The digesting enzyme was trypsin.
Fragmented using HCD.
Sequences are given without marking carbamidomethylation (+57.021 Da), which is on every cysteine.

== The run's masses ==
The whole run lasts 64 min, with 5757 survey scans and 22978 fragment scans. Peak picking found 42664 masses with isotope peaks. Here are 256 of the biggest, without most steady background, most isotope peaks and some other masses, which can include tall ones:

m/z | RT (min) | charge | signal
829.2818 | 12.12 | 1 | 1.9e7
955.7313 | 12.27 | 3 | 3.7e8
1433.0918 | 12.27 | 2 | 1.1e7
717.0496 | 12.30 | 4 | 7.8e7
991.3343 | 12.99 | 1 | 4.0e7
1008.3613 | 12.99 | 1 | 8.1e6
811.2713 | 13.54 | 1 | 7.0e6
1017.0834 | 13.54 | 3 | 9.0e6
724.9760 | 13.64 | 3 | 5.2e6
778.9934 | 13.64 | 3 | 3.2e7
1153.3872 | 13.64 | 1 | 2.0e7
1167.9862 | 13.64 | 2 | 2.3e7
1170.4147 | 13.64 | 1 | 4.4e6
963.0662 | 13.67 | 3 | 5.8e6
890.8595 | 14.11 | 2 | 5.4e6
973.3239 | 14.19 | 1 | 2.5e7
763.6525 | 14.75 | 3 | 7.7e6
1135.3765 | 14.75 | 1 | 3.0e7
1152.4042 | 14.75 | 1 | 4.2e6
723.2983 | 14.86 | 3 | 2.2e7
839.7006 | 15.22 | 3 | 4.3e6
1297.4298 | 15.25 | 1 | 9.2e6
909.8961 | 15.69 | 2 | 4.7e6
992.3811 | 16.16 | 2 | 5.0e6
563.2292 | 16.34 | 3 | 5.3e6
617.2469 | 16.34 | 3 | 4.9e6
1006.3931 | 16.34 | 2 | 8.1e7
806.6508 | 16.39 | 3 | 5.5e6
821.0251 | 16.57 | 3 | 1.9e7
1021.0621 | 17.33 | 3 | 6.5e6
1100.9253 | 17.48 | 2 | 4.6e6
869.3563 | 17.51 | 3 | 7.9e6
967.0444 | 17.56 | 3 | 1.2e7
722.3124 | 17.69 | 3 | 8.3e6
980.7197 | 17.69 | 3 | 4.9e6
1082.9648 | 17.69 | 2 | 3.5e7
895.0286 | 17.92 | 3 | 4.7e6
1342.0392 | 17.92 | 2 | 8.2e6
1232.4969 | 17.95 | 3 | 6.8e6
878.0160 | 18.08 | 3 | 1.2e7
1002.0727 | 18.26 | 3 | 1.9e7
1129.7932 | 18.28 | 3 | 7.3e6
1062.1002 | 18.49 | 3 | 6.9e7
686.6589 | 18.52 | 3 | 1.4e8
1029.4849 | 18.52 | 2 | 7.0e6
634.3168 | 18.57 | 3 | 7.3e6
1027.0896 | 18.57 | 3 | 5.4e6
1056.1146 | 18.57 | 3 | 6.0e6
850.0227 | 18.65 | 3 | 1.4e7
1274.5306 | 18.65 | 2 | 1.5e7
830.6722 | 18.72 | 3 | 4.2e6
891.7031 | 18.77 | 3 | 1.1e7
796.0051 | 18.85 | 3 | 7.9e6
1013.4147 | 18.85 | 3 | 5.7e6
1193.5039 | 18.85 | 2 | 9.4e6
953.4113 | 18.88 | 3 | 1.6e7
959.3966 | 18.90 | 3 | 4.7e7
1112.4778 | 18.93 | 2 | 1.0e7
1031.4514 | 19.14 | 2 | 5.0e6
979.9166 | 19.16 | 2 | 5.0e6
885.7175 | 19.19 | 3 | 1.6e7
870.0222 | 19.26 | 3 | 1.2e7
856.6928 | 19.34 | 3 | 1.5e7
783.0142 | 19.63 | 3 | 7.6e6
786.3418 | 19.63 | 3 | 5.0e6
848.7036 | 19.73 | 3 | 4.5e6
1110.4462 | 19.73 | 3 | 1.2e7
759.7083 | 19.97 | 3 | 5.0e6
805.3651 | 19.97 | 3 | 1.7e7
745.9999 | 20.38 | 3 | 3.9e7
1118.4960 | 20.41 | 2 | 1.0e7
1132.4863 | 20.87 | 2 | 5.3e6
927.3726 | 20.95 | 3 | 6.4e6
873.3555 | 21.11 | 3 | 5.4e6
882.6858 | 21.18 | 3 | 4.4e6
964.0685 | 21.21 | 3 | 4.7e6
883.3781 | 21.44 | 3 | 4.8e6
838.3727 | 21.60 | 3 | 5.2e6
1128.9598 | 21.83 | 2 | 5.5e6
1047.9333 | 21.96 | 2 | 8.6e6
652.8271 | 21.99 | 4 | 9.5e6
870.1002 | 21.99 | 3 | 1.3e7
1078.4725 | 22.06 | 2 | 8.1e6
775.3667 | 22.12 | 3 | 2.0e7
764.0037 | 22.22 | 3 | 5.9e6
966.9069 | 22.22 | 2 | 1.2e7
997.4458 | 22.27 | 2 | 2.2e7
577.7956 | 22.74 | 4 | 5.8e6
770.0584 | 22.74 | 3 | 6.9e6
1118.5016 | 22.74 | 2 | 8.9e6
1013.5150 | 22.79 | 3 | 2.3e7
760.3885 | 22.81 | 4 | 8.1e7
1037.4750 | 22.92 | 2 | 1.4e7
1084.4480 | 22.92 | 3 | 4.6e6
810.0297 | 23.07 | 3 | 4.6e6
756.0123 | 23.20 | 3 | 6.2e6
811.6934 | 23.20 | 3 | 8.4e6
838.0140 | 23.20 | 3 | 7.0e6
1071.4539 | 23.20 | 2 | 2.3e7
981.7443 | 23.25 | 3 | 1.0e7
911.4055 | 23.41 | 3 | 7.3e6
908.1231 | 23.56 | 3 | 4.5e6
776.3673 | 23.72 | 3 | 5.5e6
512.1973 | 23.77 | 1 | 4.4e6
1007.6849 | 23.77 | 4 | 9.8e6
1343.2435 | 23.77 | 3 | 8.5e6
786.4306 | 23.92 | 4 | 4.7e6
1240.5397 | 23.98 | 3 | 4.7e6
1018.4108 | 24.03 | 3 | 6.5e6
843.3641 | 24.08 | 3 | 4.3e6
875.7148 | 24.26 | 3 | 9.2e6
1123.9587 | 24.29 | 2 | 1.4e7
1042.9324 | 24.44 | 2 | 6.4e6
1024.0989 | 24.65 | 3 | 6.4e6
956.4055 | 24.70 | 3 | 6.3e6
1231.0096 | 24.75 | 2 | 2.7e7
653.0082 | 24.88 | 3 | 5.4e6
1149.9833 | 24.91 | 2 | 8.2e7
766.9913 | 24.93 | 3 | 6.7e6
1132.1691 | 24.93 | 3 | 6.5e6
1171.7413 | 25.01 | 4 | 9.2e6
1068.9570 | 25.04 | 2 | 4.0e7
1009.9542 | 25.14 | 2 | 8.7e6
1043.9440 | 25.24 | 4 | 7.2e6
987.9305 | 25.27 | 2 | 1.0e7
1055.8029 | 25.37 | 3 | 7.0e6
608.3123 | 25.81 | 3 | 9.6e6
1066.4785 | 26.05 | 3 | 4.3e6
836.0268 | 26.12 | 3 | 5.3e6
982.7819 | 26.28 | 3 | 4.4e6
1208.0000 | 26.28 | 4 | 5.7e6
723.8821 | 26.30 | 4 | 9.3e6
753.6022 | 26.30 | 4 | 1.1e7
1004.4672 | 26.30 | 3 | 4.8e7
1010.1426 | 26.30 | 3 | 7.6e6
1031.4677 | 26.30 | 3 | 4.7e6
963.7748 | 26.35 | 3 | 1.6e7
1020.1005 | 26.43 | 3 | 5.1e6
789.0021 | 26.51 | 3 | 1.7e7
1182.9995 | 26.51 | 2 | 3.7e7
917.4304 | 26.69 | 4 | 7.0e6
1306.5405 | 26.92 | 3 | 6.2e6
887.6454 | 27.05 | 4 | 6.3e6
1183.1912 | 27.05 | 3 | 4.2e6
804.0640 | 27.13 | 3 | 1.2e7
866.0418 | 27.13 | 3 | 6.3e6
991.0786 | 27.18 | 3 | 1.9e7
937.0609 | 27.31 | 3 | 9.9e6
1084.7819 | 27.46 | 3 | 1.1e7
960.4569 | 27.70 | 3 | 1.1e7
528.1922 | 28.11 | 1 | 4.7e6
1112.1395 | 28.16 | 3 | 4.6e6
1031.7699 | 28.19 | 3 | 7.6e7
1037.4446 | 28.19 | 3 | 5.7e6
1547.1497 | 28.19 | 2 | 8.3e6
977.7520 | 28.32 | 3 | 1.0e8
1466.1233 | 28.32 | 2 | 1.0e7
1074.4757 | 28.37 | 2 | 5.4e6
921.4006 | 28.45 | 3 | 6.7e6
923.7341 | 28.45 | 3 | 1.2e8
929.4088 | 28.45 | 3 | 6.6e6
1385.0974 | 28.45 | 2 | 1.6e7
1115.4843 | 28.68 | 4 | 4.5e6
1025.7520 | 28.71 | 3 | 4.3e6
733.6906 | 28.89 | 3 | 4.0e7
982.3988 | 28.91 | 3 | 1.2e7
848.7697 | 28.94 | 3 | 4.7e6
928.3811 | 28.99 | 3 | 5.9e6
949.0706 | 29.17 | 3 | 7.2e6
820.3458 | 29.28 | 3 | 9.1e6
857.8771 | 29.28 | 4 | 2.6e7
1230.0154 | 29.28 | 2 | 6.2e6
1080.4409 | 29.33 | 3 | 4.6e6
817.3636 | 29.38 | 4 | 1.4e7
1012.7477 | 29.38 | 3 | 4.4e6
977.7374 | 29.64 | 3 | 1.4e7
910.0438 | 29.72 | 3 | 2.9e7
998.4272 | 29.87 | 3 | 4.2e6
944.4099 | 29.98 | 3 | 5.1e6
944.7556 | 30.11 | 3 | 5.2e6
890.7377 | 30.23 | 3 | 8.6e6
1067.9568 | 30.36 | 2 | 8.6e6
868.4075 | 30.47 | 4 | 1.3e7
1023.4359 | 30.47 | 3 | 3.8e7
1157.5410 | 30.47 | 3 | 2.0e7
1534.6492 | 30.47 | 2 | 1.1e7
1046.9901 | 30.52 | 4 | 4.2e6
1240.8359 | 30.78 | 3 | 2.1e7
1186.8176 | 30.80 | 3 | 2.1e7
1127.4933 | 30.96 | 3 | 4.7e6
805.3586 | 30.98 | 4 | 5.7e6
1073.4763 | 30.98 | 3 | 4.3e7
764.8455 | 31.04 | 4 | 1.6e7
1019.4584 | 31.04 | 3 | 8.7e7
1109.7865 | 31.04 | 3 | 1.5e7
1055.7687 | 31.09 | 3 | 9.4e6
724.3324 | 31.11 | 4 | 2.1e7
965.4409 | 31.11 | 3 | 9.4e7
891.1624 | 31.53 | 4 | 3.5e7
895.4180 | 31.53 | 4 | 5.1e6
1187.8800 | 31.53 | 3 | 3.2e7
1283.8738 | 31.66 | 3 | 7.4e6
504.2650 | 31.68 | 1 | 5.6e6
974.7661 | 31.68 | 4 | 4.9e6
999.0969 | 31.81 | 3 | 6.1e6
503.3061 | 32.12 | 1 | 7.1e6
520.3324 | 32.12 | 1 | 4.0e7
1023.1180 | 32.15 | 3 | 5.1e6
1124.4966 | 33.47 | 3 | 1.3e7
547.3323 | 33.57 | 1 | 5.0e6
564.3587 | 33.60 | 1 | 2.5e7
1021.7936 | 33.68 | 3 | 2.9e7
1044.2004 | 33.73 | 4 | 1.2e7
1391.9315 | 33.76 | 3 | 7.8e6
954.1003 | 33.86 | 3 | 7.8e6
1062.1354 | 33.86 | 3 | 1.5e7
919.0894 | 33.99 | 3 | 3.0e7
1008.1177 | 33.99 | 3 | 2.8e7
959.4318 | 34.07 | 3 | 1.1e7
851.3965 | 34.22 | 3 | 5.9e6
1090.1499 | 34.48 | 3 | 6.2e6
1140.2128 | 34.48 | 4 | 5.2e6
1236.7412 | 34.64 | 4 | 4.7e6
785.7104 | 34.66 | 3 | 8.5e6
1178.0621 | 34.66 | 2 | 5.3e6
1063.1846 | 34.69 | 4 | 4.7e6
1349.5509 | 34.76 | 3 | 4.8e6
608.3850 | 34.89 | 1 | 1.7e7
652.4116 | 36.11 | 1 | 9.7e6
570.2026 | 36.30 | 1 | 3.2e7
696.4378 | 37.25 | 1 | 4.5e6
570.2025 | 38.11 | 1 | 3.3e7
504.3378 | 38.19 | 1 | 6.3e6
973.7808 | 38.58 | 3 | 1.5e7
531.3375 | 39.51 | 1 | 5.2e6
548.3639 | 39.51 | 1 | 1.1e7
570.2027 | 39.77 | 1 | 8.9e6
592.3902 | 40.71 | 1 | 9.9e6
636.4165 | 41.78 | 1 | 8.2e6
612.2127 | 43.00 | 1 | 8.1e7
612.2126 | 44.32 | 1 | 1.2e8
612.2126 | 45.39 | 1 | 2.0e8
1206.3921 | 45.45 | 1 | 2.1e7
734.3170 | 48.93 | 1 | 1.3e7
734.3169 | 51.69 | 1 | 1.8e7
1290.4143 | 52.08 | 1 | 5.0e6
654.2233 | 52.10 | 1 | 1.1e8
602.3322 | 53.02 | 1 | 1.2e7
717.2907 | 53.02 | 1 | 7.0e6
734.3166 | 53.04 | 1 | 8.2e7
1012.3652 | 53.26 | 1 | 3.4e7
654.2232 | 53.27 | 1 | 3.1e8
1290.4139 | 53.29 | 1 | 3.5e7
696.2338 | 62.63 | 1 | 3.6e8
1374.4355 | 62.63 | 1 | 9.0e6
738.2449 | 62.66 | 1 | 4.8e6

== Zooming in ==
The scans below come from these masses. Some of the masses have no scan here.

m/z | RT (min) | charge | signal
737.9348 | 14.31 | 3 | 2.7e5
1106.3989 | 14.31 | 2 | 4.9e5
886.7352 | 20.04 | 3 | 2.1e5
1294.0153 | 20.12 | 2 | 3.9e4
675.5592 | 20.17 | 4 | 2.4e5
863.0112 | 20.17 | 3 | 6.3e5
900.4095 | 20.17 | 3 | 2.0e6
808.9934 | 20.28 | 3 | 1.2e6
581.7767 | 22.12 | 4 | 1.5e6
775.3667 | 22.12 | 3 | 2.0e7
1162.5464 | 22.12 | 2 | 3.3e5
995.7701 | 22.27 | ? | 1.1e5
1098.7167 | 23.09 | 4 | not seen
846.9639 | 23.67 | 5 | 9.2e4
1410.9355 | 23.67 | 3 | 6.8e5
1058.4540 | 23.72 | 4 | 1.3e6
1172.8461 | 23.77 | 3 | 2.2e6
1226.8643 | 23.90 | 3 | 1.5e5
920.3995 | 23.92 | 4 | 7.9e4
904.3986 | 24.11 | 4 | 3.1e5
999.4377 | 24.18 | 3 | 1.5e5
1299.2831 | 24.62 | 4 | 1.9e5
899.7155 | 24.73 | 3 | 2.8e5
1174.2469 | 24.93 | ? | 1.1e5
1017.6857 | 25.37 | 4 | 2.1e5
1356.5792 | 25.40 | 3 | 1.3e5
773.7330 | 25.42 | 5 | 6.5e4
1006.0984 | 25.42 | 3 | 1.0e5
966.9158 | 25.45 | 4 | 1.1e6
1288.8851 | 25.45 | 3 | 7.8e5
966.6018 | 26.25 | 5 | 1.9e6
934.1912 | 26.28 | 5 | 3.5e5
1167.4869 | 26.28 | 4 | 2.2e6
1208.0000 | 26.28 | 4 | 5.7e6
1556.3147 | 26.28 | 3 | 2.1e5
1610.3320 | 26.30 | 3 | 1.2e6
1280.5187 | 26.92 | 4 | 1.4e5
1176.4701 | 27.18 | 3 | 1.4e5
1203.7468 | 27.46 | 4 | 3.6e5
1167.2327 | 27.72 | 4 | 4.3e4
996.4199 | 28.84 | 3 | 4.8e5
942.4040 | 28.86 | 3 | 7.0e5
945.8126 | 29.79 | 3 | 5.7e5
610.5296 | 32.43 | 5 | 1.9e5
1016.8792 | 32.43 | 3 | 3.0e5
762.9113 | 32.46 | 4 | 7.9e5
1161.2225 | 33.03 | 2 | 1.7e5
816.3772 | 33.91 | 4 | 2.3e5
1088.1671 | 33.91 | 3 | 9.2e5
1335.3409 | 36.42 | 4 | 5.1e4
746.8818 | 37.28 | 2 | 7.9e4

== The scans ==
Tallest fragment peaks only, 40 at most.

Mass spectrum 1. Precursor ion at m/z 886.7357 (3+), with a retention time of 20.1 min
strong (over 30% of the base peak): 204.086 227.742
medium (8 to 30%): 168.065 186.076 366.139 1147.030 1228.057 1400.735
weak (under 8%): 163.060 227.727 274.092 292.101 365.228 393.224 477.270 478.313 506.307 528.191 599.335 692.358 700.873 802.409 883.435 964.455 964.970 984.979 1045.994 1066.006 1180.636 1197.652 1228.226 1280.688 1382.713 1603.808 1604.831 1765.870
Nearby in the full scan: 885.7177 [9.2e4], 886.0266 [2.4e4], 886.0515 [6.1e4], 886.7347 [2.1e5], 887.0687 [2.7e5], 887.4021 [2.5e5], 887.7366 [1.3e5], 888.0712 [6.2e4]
Proposed peptide: VGVHINTTQTK plus an N-glycan near 1461 Da; its composition is open
Estimated confidence: probable
Fragment assignments: y4+ = 477.270, y6+ +NT = 692.358, b4+ = 393.224, b5+ +I = 506.307, a4+ = 365.228, a5+ = 478.313, HexNAc-2H2O oxonium = 168.065, HexNAc-H2O oxonium = 186.076, HexNAc oxonium = 204.086, HexHexNAc oxonium = 366.139, Hex2HexNAc oxonium = 528.191, Y0++ = 599.335, Y1++ = 700.873, Y2++ = 802.409, Y3++ = 883.435, Y4++ = 964.455, Y0+ = 1197.652, Y1+ = 1400.735, Y2+ = 1603.808, Y3+ = 1765.870

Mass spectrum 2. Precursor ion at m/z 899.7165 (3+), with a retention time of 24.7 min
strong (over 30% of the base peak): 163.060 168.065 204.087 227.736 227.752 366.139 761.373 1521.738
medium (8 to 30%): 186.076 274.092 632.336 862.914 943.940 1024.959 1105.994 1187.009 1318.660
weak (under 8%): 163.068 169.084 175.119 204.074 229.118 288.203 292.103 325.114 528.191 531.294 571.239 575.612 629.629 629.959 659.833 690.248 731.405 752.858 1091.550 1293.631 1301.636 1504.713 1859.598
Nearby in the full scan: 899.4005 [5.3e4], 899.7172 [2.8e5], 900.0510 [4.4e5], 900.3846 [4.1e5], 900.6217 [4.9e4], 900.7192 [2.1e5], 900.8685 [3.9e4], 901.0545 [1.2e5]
Proposed peptide: IDSTGNVTNELR carrying about 1378 Da of N-glycan of unsettled composition
Estimated confidence: probable
Fragment assignments: y1+ +R = 175.119, y2+ +L = 288.203, y4+ +NE = 531.294, y5+ +T = 632.336, y6+ +V = 731.405, b2+ +ID = 229.118, b6-NH3+ = 571.239, HexNAc-2H2O oxonium = 168.065, HexNAc-H2O oxonium = 186.076, HexNAc oxonium = 204.087, HexHexNAc oxonium = 366.139, Hex2HexNAc oxonium = 528.191, Y2+++ = 575.612, Y3+++ = 629.629, Y0++ = 659.833, Y1++ = 761.373, Y2++ = 862.914, Y3++ = 943.940, Y4++ = 1024.959, Y5++ = 1105.994, Y0+ = 1318.660, Y1+ = 1521.738, Y3+++ isotope = 629.959

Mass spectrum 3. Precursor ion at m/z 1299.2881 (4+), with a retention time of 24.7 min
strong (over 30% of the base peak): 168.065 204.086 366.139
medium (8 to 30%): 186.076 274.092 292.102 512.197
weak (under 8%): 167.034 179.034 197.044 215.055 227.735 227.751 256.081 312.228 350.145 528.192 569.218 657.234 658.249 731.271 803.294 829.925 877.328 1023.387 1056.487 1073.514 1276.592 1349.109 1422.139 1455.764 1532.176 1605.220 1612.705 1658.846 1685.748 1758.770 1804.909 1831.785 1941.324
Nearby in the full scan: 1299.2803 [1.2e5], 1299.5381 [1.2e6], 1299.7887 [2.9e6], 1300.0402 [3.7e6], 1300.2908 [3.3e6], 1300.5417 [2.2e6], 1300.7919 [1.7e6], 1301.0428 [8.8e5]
Proposed peptide: not identified

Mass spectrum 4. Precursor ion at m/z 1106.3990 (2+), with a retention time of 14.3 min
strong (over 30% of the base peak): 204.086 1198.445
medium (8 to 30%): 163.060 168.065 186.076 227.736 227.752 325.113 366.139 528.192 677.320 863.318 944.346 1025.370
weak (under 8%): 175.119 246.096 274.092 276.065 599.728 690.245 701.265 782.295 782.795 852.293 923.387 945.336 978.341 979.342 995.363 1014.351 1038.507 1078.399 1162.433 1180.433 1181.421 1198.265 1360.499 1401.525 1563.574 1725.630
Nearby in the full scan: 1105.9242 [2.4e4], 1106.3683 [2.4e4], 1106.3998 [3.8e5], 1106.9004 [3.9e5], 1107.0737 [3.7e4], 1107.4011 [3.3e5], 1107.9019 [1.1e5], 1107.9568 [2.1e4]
Proposed peptide: CDMDGQNR, glycosylated (about 1216 Da of glycan, composition uncertain)
Estimated confidence: probable
Fragment assignments: y1+ +R = 175.119, b2+ +CD = 276.065, HexNAc-2H2O oxonium = 168.065, HexNAc-H2O oxonium = 186.076, HexNAc oxonium = 204.086, HexHexNAc oxonium = 366.139, Hex2HexNAc oxonium = 528.192, Y1++ = 599.728, Y2++ = 701.265, Y3++ = 782.295, Y4++ = 863.318, Y5++ = 944.346, Y0+ = 995.363, Y1+ = 1198.445, Y2+ = 1401.525, Y3+ = 1563.574, Y4+ = 1725.630, Y3++ isotope = 782.795

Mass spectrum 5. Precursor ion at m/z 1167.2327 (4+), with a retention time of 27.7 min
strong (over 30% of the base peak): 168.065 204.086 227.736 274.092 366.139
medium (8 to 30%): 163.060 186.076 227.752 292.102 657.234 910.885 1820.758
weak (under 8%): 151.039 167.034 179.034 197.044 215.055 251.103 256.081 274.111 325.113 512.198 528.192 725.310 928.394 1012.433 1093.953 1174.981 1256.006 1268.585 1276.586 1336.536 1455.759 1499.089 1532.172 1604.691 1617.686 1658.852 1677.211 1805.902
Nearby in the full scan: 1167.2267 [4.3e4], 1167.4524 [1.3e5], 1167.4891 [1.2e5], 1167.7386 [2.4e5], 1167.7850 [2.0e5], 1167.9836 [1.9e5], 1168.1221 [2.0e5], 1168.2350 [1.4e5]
Proposed peptide: no peptide assigned

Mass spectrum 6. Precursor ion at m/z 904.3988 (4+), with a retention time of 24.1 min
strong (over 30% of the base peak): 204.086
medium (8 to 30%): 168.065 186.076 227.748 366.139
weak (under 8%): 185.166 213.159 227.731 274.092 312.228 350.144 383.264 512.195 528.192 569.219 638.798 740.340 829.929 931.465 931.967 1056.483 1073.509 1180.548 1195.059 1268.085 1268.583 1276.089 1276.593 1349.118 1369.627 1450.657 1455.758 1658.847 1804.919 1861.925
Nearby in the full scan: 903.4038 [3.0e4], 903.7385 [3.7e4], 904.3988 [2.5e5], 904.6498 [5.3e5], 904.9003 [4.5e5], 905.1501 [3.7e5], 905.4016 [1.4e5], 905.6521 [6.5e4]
Proposed peptide: VLVAPPSEEANTTK with an N-glycan of about 2159 Da, composition not settled
Estimated confidence: probable
Fragment assignments: y10+ = 1073.509, b2+ +VL = 213.159, b3+ +V = 312.228, b4+ +A = 383.264, y10-NH3+ = 1056.483, a2+ = 185.166, HexNAc-2H2O oxonium = 168.065, HexNAc-H2O oxonium = 186.076, HexNAc oxonium = 204.086, HexHexNAc oxonium = 366.139, HexHexNAcFuc oxonium = 512.195, Hex2HexNAc oxonium = 528.192, Y1++ = 829.929, Y2++ = 931.465, Y0+ = 1455.758, Y1+ = 1658.847, Y1+Fuc+ = 1804.919, Y2+ = 1861.925, Y2++ isotope = 931.967

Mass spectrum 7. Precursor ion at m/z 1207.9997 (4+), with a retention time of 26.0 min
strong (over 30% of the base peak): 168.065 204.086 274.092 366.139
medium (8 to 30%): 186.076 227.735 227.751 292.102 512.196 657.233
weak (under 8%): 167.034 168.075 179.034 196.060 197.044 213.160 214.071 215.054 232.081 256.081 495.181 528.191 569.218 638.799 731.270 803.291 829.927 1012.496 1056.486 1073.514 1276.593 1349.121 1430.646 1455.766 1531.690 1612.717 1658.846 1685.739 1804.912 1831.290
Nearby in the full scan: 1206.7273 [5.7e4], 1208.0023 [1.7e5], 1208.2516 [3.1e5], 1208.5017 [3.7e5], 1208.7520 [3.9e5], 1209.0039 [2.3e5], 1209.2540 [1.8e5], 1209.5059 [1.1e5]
Proposed peptide: no peptide assigned

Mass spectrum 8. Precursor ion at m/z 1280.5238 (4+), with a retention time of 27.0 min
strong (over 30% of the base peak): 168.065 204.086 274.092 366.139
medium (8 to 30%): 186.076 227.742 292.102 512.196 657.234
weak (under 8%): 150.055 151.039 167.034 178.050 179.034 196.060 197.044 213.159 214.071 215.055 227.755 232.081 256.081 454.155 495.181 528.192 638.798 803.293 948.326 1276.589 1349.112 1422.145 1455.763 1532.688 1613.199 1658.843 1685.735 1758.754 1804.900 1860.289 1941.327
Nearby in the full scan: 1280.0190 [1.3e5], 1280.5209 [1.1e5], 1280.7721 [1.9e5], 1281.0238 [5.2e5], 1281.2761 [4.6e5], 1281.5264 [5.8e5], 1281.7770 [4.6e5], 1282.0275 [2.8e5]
Proposed peptide: not identified

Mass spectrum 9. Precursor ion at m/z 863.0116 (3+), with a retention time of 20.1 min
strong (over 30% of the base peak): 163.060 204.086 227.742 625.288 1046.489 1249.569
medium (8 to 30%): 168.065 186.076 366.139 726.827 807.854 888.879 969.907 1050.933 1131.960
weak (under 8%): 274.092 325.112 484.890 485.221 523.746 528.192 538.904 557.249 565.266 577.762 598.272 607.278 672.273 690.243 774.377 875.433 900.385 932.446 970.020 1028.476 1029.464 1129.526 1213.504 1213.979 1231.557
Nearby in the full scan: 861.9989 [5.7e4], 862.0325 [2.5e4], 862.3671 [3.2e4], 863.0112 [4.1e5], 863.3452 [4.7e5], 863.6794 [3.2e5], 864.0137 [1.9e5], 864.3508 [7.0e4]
Proposed peptide: N[Glycan:HexNAc2Hex7]GTHFDIDK
Estimated confidence: probable
Fragment assignments: y6+ = 774.377, y7+ +T = 875.433, y8+ +G = 932.446, b5+ = 557.249, b6+ +D = 672.273, b8+ +ID = 900.385, HexNAc-2H2O oxonium = 168.065, HexNAc-H2O oxonium = 186.076, HexNAc oxonium = 204.086, HexHexNAc oxonium = 366.139, Y2+++ = 484.890, Y0++ = 523.746, Hex2HexNAc oxonium = 528.192, Y3+++ = 538.904, Y1++ = 625.288, Y2++ = 726.827, Y3++ = 807.854, Y4++ = 888.879, Y5++ = 969.907, Y0+ = 1046.489, Y1+ = 1249.569, Y2+++ isotope = 485.221

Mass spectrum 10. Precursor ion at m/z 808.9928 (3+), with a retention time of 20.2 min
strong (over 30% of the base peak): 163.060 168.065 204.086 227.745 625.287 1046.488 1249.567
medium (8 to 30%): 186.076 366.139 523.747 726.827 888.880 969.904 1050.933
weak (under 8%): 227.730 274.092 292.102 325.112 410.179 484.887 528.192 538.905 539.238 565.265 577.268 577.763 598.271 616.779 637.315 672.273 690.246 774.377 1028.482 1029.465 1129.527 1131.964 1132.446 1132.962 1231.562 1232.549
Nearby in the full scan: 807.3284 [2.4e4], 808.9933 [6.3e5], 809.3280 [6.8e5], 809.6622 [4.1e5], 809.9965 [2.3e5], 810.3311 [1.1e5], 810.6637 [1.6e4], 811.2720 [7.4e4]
Proposed peptide: NGTHFDIDK, glycosylated (about 1378 Da of glycan, composition uncertain)
Estimated confidence: probable
Fragment assignments: y5+ = 637.315, y6+ +H = 774.377, b4+ = 410.179, b6+ +FD = 672.273, b5-H2O+ = 539.238, HexNAc-2H2O oxonium = 168.065, HexNAc-H2O oxonium = 186.076, HexNAc oxonium = 204.086, HexHexNAc oxonium = 366.139, Y2+++ = 484.887, Y0++ = 523.747, Hex2HexNAc oxonium = 528.192, Y3+++ = 538.905, Y1++ = 625.287, Y2++ = 726.827, Y4++ = 888.880, Y5++ = 969.904, Y0+ = 1046.488, Y1+ = 1249.567

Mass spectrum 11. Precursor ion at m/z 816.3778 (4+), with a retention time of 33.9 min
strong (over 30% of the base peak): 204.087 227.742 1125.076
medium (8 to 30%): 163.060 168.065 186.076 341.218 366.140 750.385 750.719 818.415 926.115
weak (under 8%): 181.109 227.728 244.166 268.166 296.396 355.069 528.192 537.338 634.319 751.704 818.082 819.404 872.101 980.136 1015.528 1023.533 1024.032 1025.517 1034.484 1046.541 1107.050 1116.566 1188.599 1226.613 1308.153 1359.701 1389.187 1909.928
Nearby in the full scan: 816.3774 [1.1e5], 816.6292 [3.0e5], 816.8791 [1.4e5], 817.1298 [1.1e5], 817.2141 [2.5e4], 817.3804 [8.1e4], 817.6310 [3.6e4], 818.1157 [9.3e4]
Proposed peptide: VSVVN[Glycan:HexNAc2Hex5]STLAEAHWDPVPPK
Estimated confidence: probable
Fragment assignments: y2+ +PK = 244.166, y3+ +P = 341.218, y5+ +PV = 537.338, y9+ = 1046.541, y12+ +LAE = 1359.701, b3-H2O+ = 268.166, HexNAc-2H2O oxonium = 168.065, HexNAc-H2O oxonium = 186.076, HexNAc oxonium = 204.087, HexHexNAc oxonium = 366.140, Hex2HexNAc oxonium = 528.192, Y1+++ = 750.385, Y2+++ = 818.082, Y3+++ = 872.101, Y4+++ = 926.115, Y5+++ = 980.136, Y0++ = 1023.533, Y1++ = 1125.076, Y2++ = 1226.613, Y1+++ isotope = 750.719, Y2+++ isotope = 818.415, Y0++ isotope = 1024.032

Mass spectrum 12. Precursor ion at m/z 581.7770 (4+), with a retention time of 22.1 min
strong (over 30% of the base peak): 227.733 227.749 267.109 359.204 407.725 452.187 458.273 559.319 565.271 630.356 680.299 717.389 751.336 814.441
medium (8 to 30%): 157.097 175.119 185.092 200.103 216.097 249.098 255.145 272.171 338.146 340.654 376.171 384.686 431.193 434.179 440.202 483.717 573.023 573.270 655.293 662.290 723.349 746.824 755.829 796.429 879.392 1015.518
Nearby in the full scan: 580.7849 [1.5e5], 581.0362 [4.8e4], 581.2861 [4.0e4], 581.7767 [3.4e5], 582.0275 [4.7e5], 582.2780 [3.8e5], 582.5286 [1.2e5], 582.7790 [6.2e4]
Proposed peptide: EHANIDAQSGSQASNPSATVSPR
Estimated confidence: secure
Fragment assignments: y1+ +R = 175.119, y2+ +P = 272.171, y3+ +S = 359.204, y4+ +V = 458.273, y5+ +T = 559.319, y6+ +A = 630.356, y7+ +S = 717.389, y8+ +P = 814.441, y8++ = 407.725, y10+ +SN = 1015.518, y15++ = 723.349, b2+ +EH = 267.109, b3+ +A = 338.146, b4+ +N = 452.187, b5+ +I = 565.271, b6+ +D = 680.299, b6++ = 340.654, b7+ +A = 751.336, b7++ = 376.171, b8+ +Q = 879.392, b8++ = 440.202, b9++ +S = 483.717, b13++ = 655.293, b15++ +SN = 755.829, y2-NH3+ = 255.145, y8-H2O+ = 796.429, b2-H2O+ = 249.098, b4-H2O+ = 434.179, b6-H2O+ = 662.290, b8-H2O++ = 431.193, b15-H2O++ = 746.824, internal PS-CO = 157.097, internal PS = 185.092, internal AQ = 200.103, internal QS = 216.097

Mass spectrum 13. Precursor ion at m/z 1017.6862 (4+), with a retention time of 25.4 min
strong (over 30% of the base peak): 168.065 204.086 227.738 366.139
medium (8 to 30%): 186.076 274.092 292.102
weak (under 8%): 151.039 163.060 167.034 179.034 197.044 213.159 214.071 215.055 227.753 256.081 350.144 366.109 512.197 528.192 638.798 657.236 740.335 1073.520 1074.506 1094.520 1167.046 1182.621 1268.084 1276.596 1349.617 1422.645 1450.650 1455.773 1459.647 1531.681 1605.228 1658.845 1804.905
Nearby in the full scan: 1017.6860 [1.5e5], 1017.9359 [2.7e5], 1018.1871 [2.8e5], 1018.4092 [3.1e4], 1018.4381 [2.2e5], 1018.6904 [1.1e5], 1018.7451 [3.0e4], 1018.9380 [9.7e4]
Proposed peptide: unassigned

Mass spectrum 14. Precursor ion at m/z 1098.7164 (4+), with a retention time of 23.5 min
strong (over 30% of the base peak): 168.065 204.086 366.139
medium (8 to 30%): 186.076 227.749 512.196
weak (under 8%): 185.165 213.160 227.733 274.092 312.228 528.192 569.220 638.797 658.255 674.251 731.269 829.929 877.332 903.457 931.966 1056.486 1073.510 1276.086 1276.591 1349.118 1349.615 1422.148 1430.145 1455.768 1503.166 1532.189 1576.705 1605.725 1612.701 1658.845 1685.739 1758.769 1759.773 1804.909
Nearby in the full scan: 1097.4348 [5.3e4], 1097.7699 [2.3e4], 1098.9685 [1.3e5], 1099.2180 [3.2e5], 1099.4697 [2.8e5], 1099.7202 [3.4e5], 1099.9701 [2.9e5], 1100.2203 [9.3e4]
Proposed peptide: VLVAPPSEEANTTK, glycosylated (about 2936 Da of glycan, composition uncertain)
Estimated confidence: probable
Fragment assignments: y10+ = 1073.510, b2+ +VL = 213.160, b3+ +V = 312.228, y10-NH3+ = 1056.486, a2+ = 185.165, HexNAc-2H2O oxonium = 168.065, HexNAc-H2O oxonium = 186.076, HexNAc oxonium = 204.086, NeuAc-H2O oxonium = 274.092, HexHexNAc oxonium = 366.139, HexHexNAcFuc oxonium = 512.196, Hex2HexNAc oxonium = 528.192, Y1++ = 829.929, Y0+ = 1455.768, Y1+ = 1658.845, Y1+Fuc+ = 1804.909

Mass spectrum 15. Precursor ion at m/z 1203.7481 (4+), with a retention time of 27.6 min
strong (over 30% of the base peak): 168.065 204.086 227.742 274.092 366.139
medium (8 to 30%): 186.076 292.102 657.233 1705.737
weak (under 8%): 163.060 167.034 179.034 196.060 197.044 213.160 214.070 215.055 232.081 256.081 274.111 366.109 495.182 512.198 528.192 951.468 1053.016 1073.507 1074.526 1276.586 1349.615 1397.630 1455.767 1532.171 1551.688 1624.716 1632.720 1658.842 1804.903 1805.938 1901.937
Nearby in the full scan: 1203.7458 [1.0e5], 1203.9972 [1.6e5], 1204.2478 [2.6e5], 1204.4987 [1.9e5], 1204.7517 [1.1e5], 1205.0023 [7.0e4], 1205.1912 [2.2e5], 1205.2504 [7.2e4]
Proposed peptide: not identified

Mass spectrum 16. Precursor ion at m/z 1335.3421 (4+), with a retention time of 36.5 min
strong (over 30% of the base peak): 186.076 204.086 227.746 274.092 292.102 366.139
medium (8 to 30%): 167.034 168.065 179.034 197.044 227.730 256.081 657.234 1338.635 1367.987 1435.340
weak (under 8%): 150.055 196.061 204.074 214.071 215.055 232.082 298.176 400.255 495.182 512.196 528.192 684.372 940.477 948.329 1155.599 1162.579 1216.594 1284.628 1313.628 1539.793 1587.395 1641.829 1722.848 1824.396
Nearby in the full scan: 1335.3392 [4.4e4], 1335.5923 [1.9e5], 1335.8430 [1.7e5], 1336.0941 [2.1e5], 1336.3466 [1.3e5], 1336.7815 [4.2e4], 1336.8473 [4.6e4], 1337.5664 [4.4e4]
Proposed peptide: unassigned

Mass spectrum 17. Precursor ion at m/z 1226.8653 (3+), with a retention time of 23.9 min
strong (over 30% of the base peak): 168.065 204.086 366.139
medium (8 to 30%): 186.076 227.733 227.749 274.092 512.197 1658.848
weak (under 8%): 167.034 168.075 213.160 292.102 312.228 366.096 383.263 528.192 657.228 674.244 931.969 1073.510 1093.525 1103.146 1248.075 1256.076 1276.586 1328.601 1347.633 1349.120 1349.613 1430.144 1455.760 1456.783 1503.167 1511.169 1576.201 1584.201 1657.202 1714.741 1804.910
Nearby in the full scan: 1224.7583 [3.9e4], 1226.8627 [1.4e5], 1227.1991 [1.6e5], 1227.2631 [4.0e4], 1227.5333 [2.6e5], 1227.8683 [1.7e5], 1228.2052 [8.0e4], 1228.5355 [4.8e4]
Proposed peptide: VLVAPPSEEAN[Glycan:HexNAc4Hex6Fuc1NeuAc1]TTK isolated at M+1
Estimated confidence: probable
Fragment assignments: y10+ = 1073.510, b2+ +VL = 213.160, b3+ +V = 312.228, b4+ +A = 383.263, HexNAc-2H2O oxonium = 168.065, HexNAc-H2O oxonium = 186.076, HexNAc oxonium = 204.086, NeuAc-H2O oxonium = 274.092, NeuAc oxonium = 292.102, HexHexNAc oxonium = 366.139, HexHexNAcFuc oxonium = 512.197, Hex2HexNAc oxonium = 528.192, HexHexNAcNeuAc oxonium = 657.228, Y4++ = 1093.525, Y0+ = 1455.760, Y1+ = 1658.848, Y1+Fuc+ = 1804.910

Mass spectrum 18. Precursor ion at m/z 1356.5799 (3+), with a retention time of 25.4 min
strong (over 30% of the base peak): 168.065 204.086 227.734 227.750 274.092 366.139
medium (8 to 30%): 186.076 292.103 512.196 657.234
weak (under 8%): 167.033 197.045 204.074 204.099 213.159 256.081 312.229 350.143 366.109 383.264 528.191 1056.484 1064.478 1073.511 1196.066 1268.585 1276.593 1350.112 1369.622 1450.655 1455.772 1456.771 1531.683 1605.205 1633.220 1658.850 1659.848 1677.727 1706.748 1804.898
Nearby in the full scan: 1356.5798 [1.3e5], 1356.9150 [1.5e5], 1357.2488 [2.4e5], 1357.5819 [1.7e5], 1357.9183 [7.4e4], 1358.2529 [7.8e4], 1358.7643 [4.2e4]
Proposed peptide: VLVAPPSEEANTTK carrying about 2612 Da of N-glycan of unsettled composition
Estimated confidence: probable
Fragment assignments: y10+ = 1073.511, b2+ +VL = 213.159, b3+ +V = 312.229, b4+ +A = 383.264, y10-NH3+ = 1056.484, HexNAc-2H2O oxonium = 168.065, HexNAc-H2O oxonium = 186.076, HexNAc oxonium = 204.086, NeuAc-H2O oxonium = 274.092, NeuAc oxonium = 292.103, HexHexNAc oxonium = 366.139, HexHexNAcFuc oxonium = 512.196, Hex2HexNAc oxonium = 528.191, HexHexNAcNeuAc oxonium = 657.234, Y0+ = 1455.772, Y1+ = 1658.850, Y1+Fuc+ = 1804.898, Y0+ isotope = 1456.771, Y1+ isotope = 1659.848

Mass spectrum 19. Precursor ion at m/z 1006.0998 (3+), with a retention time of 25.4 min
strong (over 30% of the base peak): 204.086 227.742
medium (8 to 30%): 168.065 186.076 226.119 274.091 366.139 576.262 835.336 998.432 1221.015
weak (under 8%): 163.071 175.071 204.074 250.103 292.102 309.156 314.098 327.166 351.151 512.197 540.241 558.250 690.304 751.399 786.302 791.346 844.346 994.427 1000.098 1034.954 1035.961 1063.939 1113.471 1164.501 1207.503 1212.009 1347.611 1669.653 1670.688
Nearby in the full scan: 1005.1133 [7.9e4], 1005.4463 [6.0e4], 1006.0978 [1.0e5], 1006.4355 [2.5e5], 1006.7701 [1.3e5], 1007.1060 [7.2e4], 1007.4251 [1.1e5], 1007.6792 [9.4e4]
Proposed peptide: DSENPENTSCHAEVVSQQNVTNPQTSSG
Estimated confidence: probable
Fragment assignments: y2+ +SG = 163.071, y3+ +S = 250.103, y4+ +T = 351.151, y6+ +PQ = 576.262, y7+ +N = 690.304, y8+ +T = 791.346, y13+ = 1347.611, b15++ = 835.336, b19++ = 1063.939, b20++ +V = 1113.471, b22++ +TN = 1221.015, y6-H2O+ = 558.250, y22-NH3++ = 1164.501, b3-H2O+ = 314.098, b22-H2O++ = 1212.009, a2+ = 175.071, prec-H2O+++ = 1000.098, internal PQT-H2O = 309.156, internal PQT = 327.166

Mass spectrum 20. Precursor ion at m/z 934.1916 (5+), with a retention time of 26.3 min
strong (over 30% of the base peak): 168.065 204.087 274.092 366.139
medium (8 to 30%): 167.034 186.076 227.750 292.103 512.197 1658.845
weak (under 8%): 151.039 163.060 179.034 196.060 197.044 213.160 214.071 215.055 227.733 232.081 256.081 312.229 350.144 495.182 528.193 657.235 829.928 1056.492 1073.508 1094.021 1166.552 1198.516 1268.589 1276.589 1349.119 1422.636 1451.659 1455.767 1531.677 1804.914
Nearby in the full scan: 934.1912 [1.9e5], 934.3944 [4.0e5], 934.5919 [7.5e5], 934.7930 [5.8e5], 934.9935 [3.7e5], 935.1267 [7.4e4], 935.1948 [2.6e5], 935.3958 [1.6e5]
Proposed peptide: VLVAPPSEEAN[Glycan:HexNAc6Hex6Fuc1NeuAc3]TTK isolated at M+1
Estimated confidence: probable
Fragment assignments: y10+ = 1073.508, b2+ +VL = 213.160, b3+ +V = 312.229, y10-NH3+ = 1056.492, HexNAc-2H2O oxonium = 168.065, HexNAc-H2O oxonium = 186.076, HexNAc oxonium = 204.087, NeuAc-H2O oxonium = 274.092, NeuAc oxonium = 292.103, HexHexNAc oxonium = 366.139, HexHexNAcFuc oxonium = 512.197, Hex2HexNAc oxonium = 528.193, HexHexNAcNeuAc oxonium = 657.235, Y1++ = 829.928, Y0+ = 1455.767, Y1+ = 1658.845, Y1+Fuc+ = 1804.914

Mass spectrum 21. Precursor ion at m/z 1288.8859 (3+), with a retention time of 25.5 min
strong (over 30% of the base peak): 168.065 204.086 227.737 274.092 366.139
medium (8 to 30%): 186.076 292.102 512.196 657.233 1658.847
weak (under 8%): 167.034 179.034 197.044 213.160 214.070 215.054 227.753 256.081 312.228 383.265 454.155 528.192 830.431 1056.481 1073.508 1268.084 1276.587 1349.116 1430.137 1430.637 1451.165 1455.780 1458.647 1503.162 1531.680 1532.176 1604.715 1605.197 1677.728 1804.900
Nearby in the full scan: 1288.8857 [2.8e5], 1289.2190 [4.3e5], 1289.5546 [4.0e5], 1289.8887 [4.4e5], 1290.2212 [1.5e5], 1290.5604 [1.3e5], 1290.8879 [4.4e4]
Proposed peptide: VLVAPPSEEANTTK plus an N-glycan near 2409 Da; its composition is open
Estimated confidence: probable
Fragment assignments: y10+ = 1073.508, b2+ +VL = 213.160, b3+ +V = 312.228, b4+ +A = 383.265, y10-NH3+ = 1056.481, HexNAc-2H2O oxonium = 168.065, HexNAc-H2O oxonium = 186.076, HexNAc oxonium = 204.086, NeuAc-H2O oxonium = 274.092, NeuAc oxonium = 292.102, HexHexNAc oxonium = 366.139, HexHexNAcFuc oxonium = 512.196, Hex2HexNAc oxonium = 528.192, HexHexNAcNeuAc oxonium = 657.233, Y0+ = 1455.780, Y1+ = 1658.847, Y1+Fuc+ = 1804.900

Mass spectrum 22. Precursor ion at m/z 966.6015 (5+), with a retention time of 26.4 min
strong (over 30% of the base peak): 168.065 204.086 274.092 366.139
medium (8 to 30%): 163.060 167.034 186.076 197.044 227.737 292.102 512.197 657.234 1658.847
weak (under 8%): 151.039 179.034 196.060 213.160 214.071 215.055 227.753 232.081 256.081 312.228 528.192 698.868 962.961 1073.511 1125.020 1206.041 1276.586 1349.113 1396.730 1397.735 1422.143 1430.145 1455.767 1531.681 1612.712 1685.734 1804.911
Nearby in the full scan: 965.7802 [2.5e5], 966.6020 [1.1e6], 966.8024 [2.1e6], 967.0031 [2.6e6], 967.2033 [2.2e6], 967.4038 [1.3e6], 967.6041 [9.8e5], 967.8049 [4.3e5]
Proposed peptide: VLVAPPSEEAN[Glycan:HexNAc6Hex7Fuc1NeuAc3]TTK isolated at M+1
Estimated confidence: probable
Fragment assignments: y10+ = 1073.511, b2+ +VL = 213.160, b3+ +V = 312.228, HexNAc-2H2O oxonium = 168.065, HexNAc-H2O oxonium = 186.076, HexNAc oxonium = 204.086, NeuAc-H2O oxonium = 274.092, NeuAc oxonium = 292.102, HexHexNAc oxonium = 366.139, HexHexNAcFuc oxonium = 512.197, Hex2HexNAc oxonium = 528.192, HexHexNAcNeuAc oxonium = 657.234, Y0+ = 1455.767, Y1+ = 1658.847, Y1+Fuc+ = 1804.911

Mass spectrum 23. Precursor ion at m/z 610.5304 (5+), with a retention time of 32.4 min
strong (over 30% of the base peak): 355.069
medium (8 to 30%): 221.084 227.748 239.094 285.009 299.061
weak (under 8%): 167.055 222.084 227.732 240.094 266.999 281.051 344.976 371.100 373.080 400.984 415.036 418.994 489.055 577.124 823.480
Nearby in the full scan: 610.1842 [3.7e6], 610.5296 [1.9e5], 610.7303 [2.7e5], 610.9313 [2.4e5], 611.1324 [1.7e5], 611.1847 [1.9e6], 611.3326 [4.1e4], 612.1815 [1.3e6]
Proposed peptide: TAVVVPQPQAQPATAPQAAAAQEPAIQAPAR
Estimated confidence: uncertain
Fragment assignments: y8+ = 823.480

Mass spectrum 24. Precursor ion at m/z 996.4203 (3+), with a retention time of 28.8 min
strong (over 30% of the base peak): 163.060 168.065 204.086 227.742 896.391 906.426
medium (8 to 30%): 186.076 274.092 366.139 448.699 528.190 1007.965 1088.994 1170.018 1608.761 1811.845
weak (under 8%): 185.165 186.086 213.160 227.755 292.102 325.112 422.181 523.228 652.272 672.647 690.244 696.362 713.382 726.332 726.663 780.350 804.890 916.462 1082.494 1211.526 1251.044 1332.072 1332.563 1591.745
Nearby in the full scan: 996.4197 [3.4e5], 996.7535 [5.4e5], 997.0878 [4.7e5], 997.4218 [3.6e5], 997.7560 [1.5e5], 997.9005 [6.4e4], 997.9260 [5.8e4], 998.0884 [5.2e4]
Proposed peptide: LVANESVPFETSCR plus an N-glycan near 1378 Da; its composition is open
Estimated confidence: probable
Fragment assignments: y3+ +SCR = 422.181, y4+ +T = 523.228, y5+ +E = 652.272, y7+ +PF = 896.391, y7++ = 448.699, y9+ +SV = 1082.494, y10+ +E = 1211.526, b2+ +LV = 213.160, b7+ = 713.382, b7-NH3+ = 696.362, a2+ = 185.165, HexNAc-2H2O oxonium = 168.065, HexNAc-H2O oxonium = 186.076, HexNAc oxonium = 204.086, HexHexNAc oxonium = 366.139, Hex2HexNAc oxonium = 528.190, Y3+++ = 726.332, Y4+++ = 780.350, Y0++ = 804.890, Y1++ = 906.426, Y2++ = 1007.965, Y3++ = 1088.994, Y4++ = 1170.018, Y5++ = 1251.044, Y0+ = 1608.761, Y1+ = 1811.845, internal AN = 186.086, Y3+++ isotope = 726.663

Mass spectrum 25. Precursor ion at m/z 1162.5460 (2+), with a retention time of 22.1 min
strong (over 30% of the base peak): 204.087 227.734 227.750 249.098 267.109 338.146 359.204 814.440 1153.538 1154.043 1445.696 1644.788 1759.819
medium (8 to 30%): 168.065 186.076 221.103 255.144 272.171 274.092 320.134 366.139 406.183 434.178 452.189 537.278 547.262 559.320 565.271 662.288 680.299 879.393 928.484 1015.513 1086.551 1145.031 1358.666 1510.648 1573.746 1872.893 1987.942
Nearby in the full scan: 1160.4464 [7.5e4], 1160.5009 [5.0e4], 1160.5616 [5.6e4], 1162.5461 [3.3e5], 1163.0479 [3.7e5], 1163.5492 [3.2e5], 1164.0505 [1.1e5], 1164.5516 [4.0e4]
The same neutral mass as scan 12, in a different charge state and at about the same time. Shared peaks include that scan's b5+, b6+, b8+, y2+, y3+, y5+, y8+ and y10+.
Proposed peptide: EHANIDAQSGSQASNPSATVSPR
Estimated confidence: secure
Fragment assignments: y2+ +PR = 272.171, y3+ +S = 359.204, y5+ +TV = 559.320, y8+ +PSA = 814.440, y9+ +N = 928.484, y10+ +S = 1015.513, y11+ +A = 1086.551, y14+ +GSQ = 1358.666, y15+ +S = 1445.696, y16+ +Q = 1573.746, y17+ +A = 1644.788, y18+ +D = 1759.819, y19+ +I = 1872.893, b2+ +EH = 267.109, b3+ +A = 338.146, b4+ +N = 452.189, b5+ +I = 565.271, b6+ +D = 680.299, b8+ +AQ = 879.393, b15+ = 1510.648, y2-NH3+ = 255.144, b2-H2O+ = 249.098, b3-H2O+ = 320.134, b4-H2O+ = 434.178, b5-H2O+ = 547.262, b6-H2O+ = 662.288, a5+ = 537.278, prec-H2O++ = 1153.538, prec-H2O++ isotope = 1154.043

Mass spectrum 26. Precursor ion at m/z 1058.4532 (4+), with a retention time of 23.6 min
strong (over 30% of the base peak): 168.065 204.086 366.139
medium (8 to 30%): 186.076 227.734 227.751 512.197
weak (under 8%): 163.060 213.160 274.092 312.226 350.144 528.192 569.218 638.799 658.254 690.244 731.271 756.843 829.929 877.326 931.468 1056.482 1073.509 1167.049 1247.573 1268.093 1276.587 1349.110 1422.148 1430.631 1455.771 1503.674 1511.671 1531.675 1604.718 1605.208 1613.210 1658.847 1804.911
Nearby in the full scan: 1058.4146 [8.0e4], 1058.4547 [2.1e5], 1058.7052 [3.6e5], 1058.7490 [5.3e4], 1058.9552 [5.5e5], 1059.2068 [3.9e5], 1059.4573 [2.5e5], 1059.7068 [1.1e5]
Proposed peptide: VLVAPPSEEANTTK with an N-glycan of about 2774 Da, composition not settled, taking the precursor as the M+1 isotope peak
Estimated confidence: probable
Fragment assignments: y10+ = 1073.509, b2+ +VL = 213.160, b3+ +V = 312.226, y10-NH3+ = 1056.482, HexNAc-2H2O oxonium = 168.065, HexNAc-H2O oxonium = 186.076, HexNAc oxonium = 204.086, NeuAc-H2O oxonium = 274.092, HexHexNAc oxonium = 366.139, HexHexNAcFuc oxonium = 512.197, Hex2HexNAc oxonium = 528.192, Y1++ = 829.929, Y2++ = 931.468, Y0+ = 1455.771, Y1+ = 1658.847, Y1+Fuc+ = 1804.911

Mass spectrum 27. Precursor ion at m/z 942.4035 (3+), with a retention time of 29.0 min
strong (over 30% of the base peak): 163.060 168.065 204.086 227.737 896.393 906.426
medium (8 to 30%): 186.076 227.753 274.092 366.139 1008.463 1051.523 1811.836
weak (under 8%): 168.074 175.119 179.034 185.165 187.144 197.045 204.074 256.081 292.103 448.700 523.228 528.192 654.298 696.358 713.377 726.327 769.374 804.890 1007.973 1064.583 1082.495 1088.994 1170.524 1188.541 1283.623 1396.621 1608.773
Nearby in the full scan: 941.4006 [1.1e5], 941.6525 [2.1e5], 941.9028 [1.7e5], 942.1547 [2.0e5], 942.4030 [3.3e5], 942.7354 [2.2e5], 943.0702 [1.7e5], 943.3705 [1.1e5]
Proposed peptide: LVANESVPFETSCR plus an N-glycan near 1216 Da; its composition is open
Estimated confidence: probable
Fragment assignments: y1+ +R = 175.119, y4+ +TSC = 523.228, y7+ +PFE = 896.393, y7++ = 448.700, y9+ +SV = 1082.495, y12+ +ANE = 1396.621, b7+ = 713.377, b7-NH3+ = 696.358, a2+ = 185.165, HexNAc-2H2O oxonium = 168.065, HexNAc-H2O oxonium = 186.076, HexNAc oxonium = 204.086, HexHexNAc oxonium = 366.139, Hex2HexNAc oxonium = 528.192, Y3+++ = 726.327, Y0++ = 804.890, Y1++ = 906.426, Y2++ = 1007.973, Y3++ = 1088.994, Y0+ = 1608.773, Y1+ = 1811.836

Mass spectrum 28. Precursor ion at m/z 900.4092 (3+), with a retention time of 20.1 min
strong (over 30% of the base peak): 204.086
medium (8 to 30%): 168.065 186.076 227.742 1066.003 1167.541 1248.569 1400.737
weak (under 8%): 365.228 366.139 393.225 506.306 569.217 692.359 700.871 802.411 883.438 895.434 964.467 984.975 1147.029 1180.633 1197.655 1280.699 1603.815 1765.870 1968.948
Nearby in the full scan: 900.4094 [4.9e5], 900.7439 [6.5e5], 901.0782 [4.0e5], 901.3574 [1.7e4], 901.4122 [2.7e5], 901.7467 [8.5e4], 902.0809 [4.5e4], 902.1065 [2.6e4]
Proposed peptide: VGVHIN[Glycan:HexNAc5Hex3]TTQTK
Estimated confidence: probable
Fragment assignments: y6+ = 692.359, b4+ = 393.225, b5+ +I = 506.306, a4+ = 365.228, HexNAc-2H2O oxonium = 168.065, HexNAc-H2O oxonium = 186.076, HexNAc oxonium = 204.086, HexHexNAc oxonium = 366.139, Y1++ = 700.871, Y2++ = 802.411, Y3++ = 883.438, Y4++ = 964.467, Y0+ = 1197.655, Y1+ = 1400.737, Y2+ = 1603.815, Y3+ = 1765.870

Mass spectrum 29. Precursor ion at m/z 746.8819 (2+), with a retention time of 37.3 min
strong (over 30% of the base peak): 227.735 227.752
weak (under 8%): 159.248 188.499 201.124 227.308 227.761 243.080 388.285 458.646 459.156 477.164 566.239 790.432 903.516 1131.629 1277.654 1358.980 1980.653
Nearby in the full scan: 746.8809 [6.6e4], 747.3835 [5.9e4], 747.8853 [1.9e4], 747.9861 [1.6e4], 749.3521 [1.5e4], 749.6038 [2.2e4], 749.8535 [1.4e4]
Proposed peptide: [Acetyl]-SMTDLLSAEDIKK
Estimated confidence: probable
Fragment assignments: y7+ = 790.432, y8+ +L = 903.516, y10+ +DL = 1131.629, b4+ = 477.164, b2-H2O+ = 243.080, b4-H2O+ = 459.156

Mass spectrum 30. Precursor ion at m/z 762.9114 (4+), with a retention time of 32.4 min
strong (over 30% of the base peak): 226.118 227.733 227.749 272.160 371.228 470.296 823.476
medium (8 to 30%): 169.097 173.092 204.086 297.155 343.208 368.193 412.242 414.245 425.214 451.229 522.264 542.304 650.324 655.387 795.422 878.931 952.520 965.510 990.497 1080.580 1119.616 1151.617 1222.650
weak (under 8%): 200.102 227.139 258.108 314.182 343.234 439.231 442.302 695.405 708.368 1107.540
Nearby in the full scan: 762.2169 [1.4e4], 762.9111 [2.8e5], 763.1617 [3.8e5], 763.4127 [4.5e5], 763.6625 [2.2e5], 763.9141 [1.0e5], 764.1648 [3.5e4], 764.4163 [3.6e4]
Proposed peptide: TAVVVPQPQAQPATAPQAAAAQEPAIQAPAR
Estimated confidence: secure
Fragment assignments: y3+ +PAR = 343.208, y4+ +A = 414.245, y5+ +Q = 542.304, y6+ +I = 655.387, y8+ +PA = 823.476, y8++ = 412.242, y9+ +E = 952.520, y10+ +Q = 1080.580, y11+ +A = 1151.617, y12+ +A = 1222.650, y16++ = 795.422, y20++ = 965.510, b2+ +TA = 173.092, b3+ +V = 272.160, b4+ +V = 371.228, b5+ +V = 470.296, b7+ +PQ = 695.405, b11+ = 1119.616, a4+ = 343.234, a5+ = 442.302, internal PA = 169.097, internal QA = 200.102, internal PQ = 226.118, internal QE = 258.108, internal PQA = 297.155, internal AQPA = 368.193, internal QPQA = 425.214, internal PQAAA = 439.231, internal PQPQ = 451.229, internal PQPQA = 522.264, internal PQPQAQ = 650.324

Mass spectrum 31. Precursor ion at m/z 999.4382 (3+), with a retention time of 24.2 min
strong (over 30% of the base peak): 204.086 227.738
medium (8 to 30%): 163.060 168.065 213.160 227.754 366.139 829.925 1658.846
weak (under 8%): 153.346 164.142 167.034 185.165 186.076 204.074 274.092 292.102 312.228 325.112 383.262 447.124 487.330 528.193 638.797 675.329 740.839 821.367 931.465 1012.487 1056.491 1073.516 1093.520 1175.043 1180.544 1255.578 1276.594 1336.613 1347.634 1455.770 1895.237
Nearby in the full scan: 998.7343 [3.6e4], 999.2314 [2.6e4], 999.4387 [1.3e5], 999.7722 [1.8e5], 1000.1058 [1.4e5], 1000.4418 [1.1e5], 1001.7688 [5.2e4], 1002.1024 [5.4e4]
Proposed peptide: VLVAPPSEEANTTK plus an N-glycan near 1541 Da; its composition is open
Estimated confidence: probable
Fragment assignments: y10+ = 1073.516, b2+ +VL = 213.160, b3+ +V = 312.228, b4+ +A = 383.262, y10-NH3+ = 1056.491, a2+ = 185.165, HexNAc-2H2O oxonium = 168.065, HexNAc-H2O oxonium = 186.076, HexNAc oxonium = 204.086, HexHexNAc oxonium = 366.139, Hex2HexNAc oxonium = 528.193, Y3+++ = 675.329, Y1++ = 829.925, Y2++ = 931.465, Y3++ = 1012.487, Y4++ = 1093.520, Y0+ = 1455.770, Y1+ = 1658.846

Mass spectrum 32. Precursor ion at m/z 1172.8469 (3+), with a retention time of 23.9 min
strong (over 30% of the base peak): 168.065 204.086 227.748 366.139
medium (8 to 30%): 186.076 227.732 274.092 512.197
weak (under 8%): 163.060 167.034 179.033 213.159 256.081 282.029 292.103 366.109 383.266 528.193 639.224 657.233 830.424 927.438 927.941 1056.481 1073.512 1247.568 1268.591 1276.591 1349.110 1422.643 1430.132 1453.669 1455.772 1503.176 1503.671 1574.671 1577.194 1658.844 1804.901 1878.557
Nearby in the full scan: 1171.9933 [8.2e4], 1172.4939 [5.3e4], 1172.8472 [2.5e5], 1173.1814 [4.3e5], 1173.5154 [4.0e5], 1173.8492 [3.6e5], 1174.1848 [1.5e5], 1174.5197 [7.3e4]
Proposed peptide: unidentified

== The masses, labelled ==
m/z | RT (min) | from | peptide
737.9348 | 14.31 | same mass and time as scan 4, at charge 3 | CDMDGQNR carrying about 1216 Da of N-glycan of unsettled composition
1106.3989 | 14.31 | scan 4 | CDMDGQNR with an N-glycan of about 1216 Da, composition not settled
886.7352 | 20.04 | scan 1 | VGVHINTTQTK carrying about 1461 Da of N-glycan of unsettled composition
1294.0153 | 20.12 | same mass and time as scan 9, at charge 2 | N[Glycan:HexNAc2Hex7]GTHFDIDK
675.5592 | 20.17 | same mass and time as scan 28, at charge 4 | VGVHIN[Glycan:HexNAc5Hex3]TTQTK
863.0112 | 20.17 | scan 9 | N[Glycan:HexNAc2Hex7]GTHFDIDK
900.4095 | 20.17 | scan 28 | VGVHIN[Glycan:HexNAc5Hex3]TTQTK
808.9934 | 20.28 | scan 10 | NGTHFDIDK, glycosylated (about 1378 Da of glycan, composition uncertain)
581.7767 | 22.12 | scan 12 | EHANIDAQSGSQASNPSATVSPR
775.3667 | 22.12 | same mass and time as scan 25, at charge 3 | EHANIDAQSGSQASNPSATVSPR
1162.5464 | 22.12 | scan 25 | EHANIDAQSGSQASNPSATVSPR
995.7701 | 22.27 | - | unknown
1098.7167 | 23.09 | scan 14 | VLVAPPSEEANTTK carrying about 2936 Da of N-glycan of unsettled composition
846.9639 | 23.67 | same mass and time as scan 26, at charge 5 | VLVAPPSEEANTTK, glycosylated (about 2774 Da of glycan, composition uncertain), taking the precursor as the M+1 isotope peak
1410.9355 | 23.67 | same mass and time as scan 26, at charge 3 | VLVAPPSEEANTTK, glycosylated (about 2774 Da of glycan, composition uncertain), taking the precursor as the M+1 isotope peak
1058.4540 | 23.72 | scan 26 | VLVAPPSEEANTTK carrying about 2774 Da of N-glycan of unsettled composition, taking the precursor as the M+1 isotope peak
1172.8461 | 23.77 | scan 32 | unknown
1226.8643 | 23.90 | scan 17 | VLVAPPSEEAN[Glycan:HexNAc4Hex6Fuc1NeuAc1]TTK isolated at M+1
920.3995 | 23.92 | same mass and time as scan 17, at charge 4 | VLVAPPSEEAN[Glycan:HexNAc4Hex6Fuc1NeuAc1]TTK isolated at M+1
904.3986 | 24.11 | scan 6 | VLVAPPSEEANTTK plus an N-glycan near 2159 Da; its composition is open
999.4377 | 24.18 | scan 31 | VLVAPPSEEANTTK, glycosylated (about 1541 Da of glycan, composition uncertain)
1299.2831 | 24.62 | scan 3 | unknown
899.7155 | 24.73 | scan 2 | IDSTGNVTNELR with an N-glycan of about 1378 Da, composition not settled
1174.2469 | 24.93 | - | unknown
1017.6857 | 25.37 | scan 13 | unknown
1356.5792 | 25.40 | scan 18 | VLVAPPSEEANTTK carrying about 2612 Da of N-glycan of unsettled composition
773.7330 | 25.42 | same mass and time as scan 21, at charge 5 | VLVAPPSEEANTTK with an N-glycan of about 2409 Da, composition not settled
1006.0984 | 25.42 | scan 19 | DSENPENTSCHAEVVSQQNVTNPQTSSG
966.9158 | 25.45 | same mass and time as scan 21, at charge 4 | VLVAPPSEEANTTK plus an N-glycan near 2409 Da; its composition is open
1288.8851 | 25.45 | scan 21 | VLVAPPSEEANTTK plus an N-glycan near 2409 Da; its composition is open
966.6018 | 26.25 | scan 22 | VLVAPPSEEAN[Glycan:HexNAc6Hex7Fuc1NeuAc3]TTK isolated at M+1
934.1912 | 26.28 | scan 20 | VLVAPPSEEAN[Glycan:HexNAc6Hex6Fuc1NeuAc3]TTK isolated at M+1
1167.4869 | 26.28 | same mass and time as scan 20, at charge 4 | VLVAPPSEEAN[Glycan:HexNAc6Hex6Fuc1NeuAc3]TTK isolated at M+1
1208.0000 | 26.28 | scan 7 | unknown
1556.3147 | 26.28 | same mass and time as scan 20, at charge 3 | VLVAPPSEEAN[Glycan:HexNAc6Hex6Fuc1NeuAc3]TTK isolated at M+1
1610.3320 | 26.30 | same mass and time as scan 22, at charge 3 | VLVAPPSEEAN[Glycan:HexNAc6Hex7Fuc1NeuAc3]TTK isolated at M+1
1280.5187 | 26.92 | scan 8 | unknown
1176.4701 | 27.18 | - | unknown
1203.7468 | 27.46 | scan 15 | unknown
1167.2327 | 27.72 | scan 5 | unknown
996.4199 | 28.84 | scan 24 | LVANESVPFETSCR carrying about 1378 Da of N-glycan of unsettled composition
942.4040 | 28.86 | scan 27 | LVANESVPFETSCR carrying about 1216 Da of N-glycan of unsettled composition
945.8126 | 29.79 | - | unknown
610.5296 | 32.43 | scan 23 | TAVVVPQPQAQPATAPQAAAAQEPAIQAPAR (uncertain)
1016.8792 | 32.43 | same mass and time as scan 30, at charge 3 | TAVVVPQPQAQPATAPQAAAAQEPAIQAPAR
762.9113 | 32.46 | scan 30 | TAVVVPQPQAQPATAPQAAAAQEPAIQAPAR
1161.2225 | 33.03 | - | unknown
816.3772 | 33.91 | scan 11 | VSVVN[Glycan:HexNAc2Hex5]STLAEAHWDPVPPK
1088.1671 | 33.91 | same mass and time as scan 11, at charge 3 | VSVVN[Glycan:HexNAc2Hex5]STLAEAHWDPVPPK
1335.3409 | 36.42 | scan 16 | unknown
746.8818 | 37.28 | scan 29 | [Acetyl]-SMTDLLSAEDIKK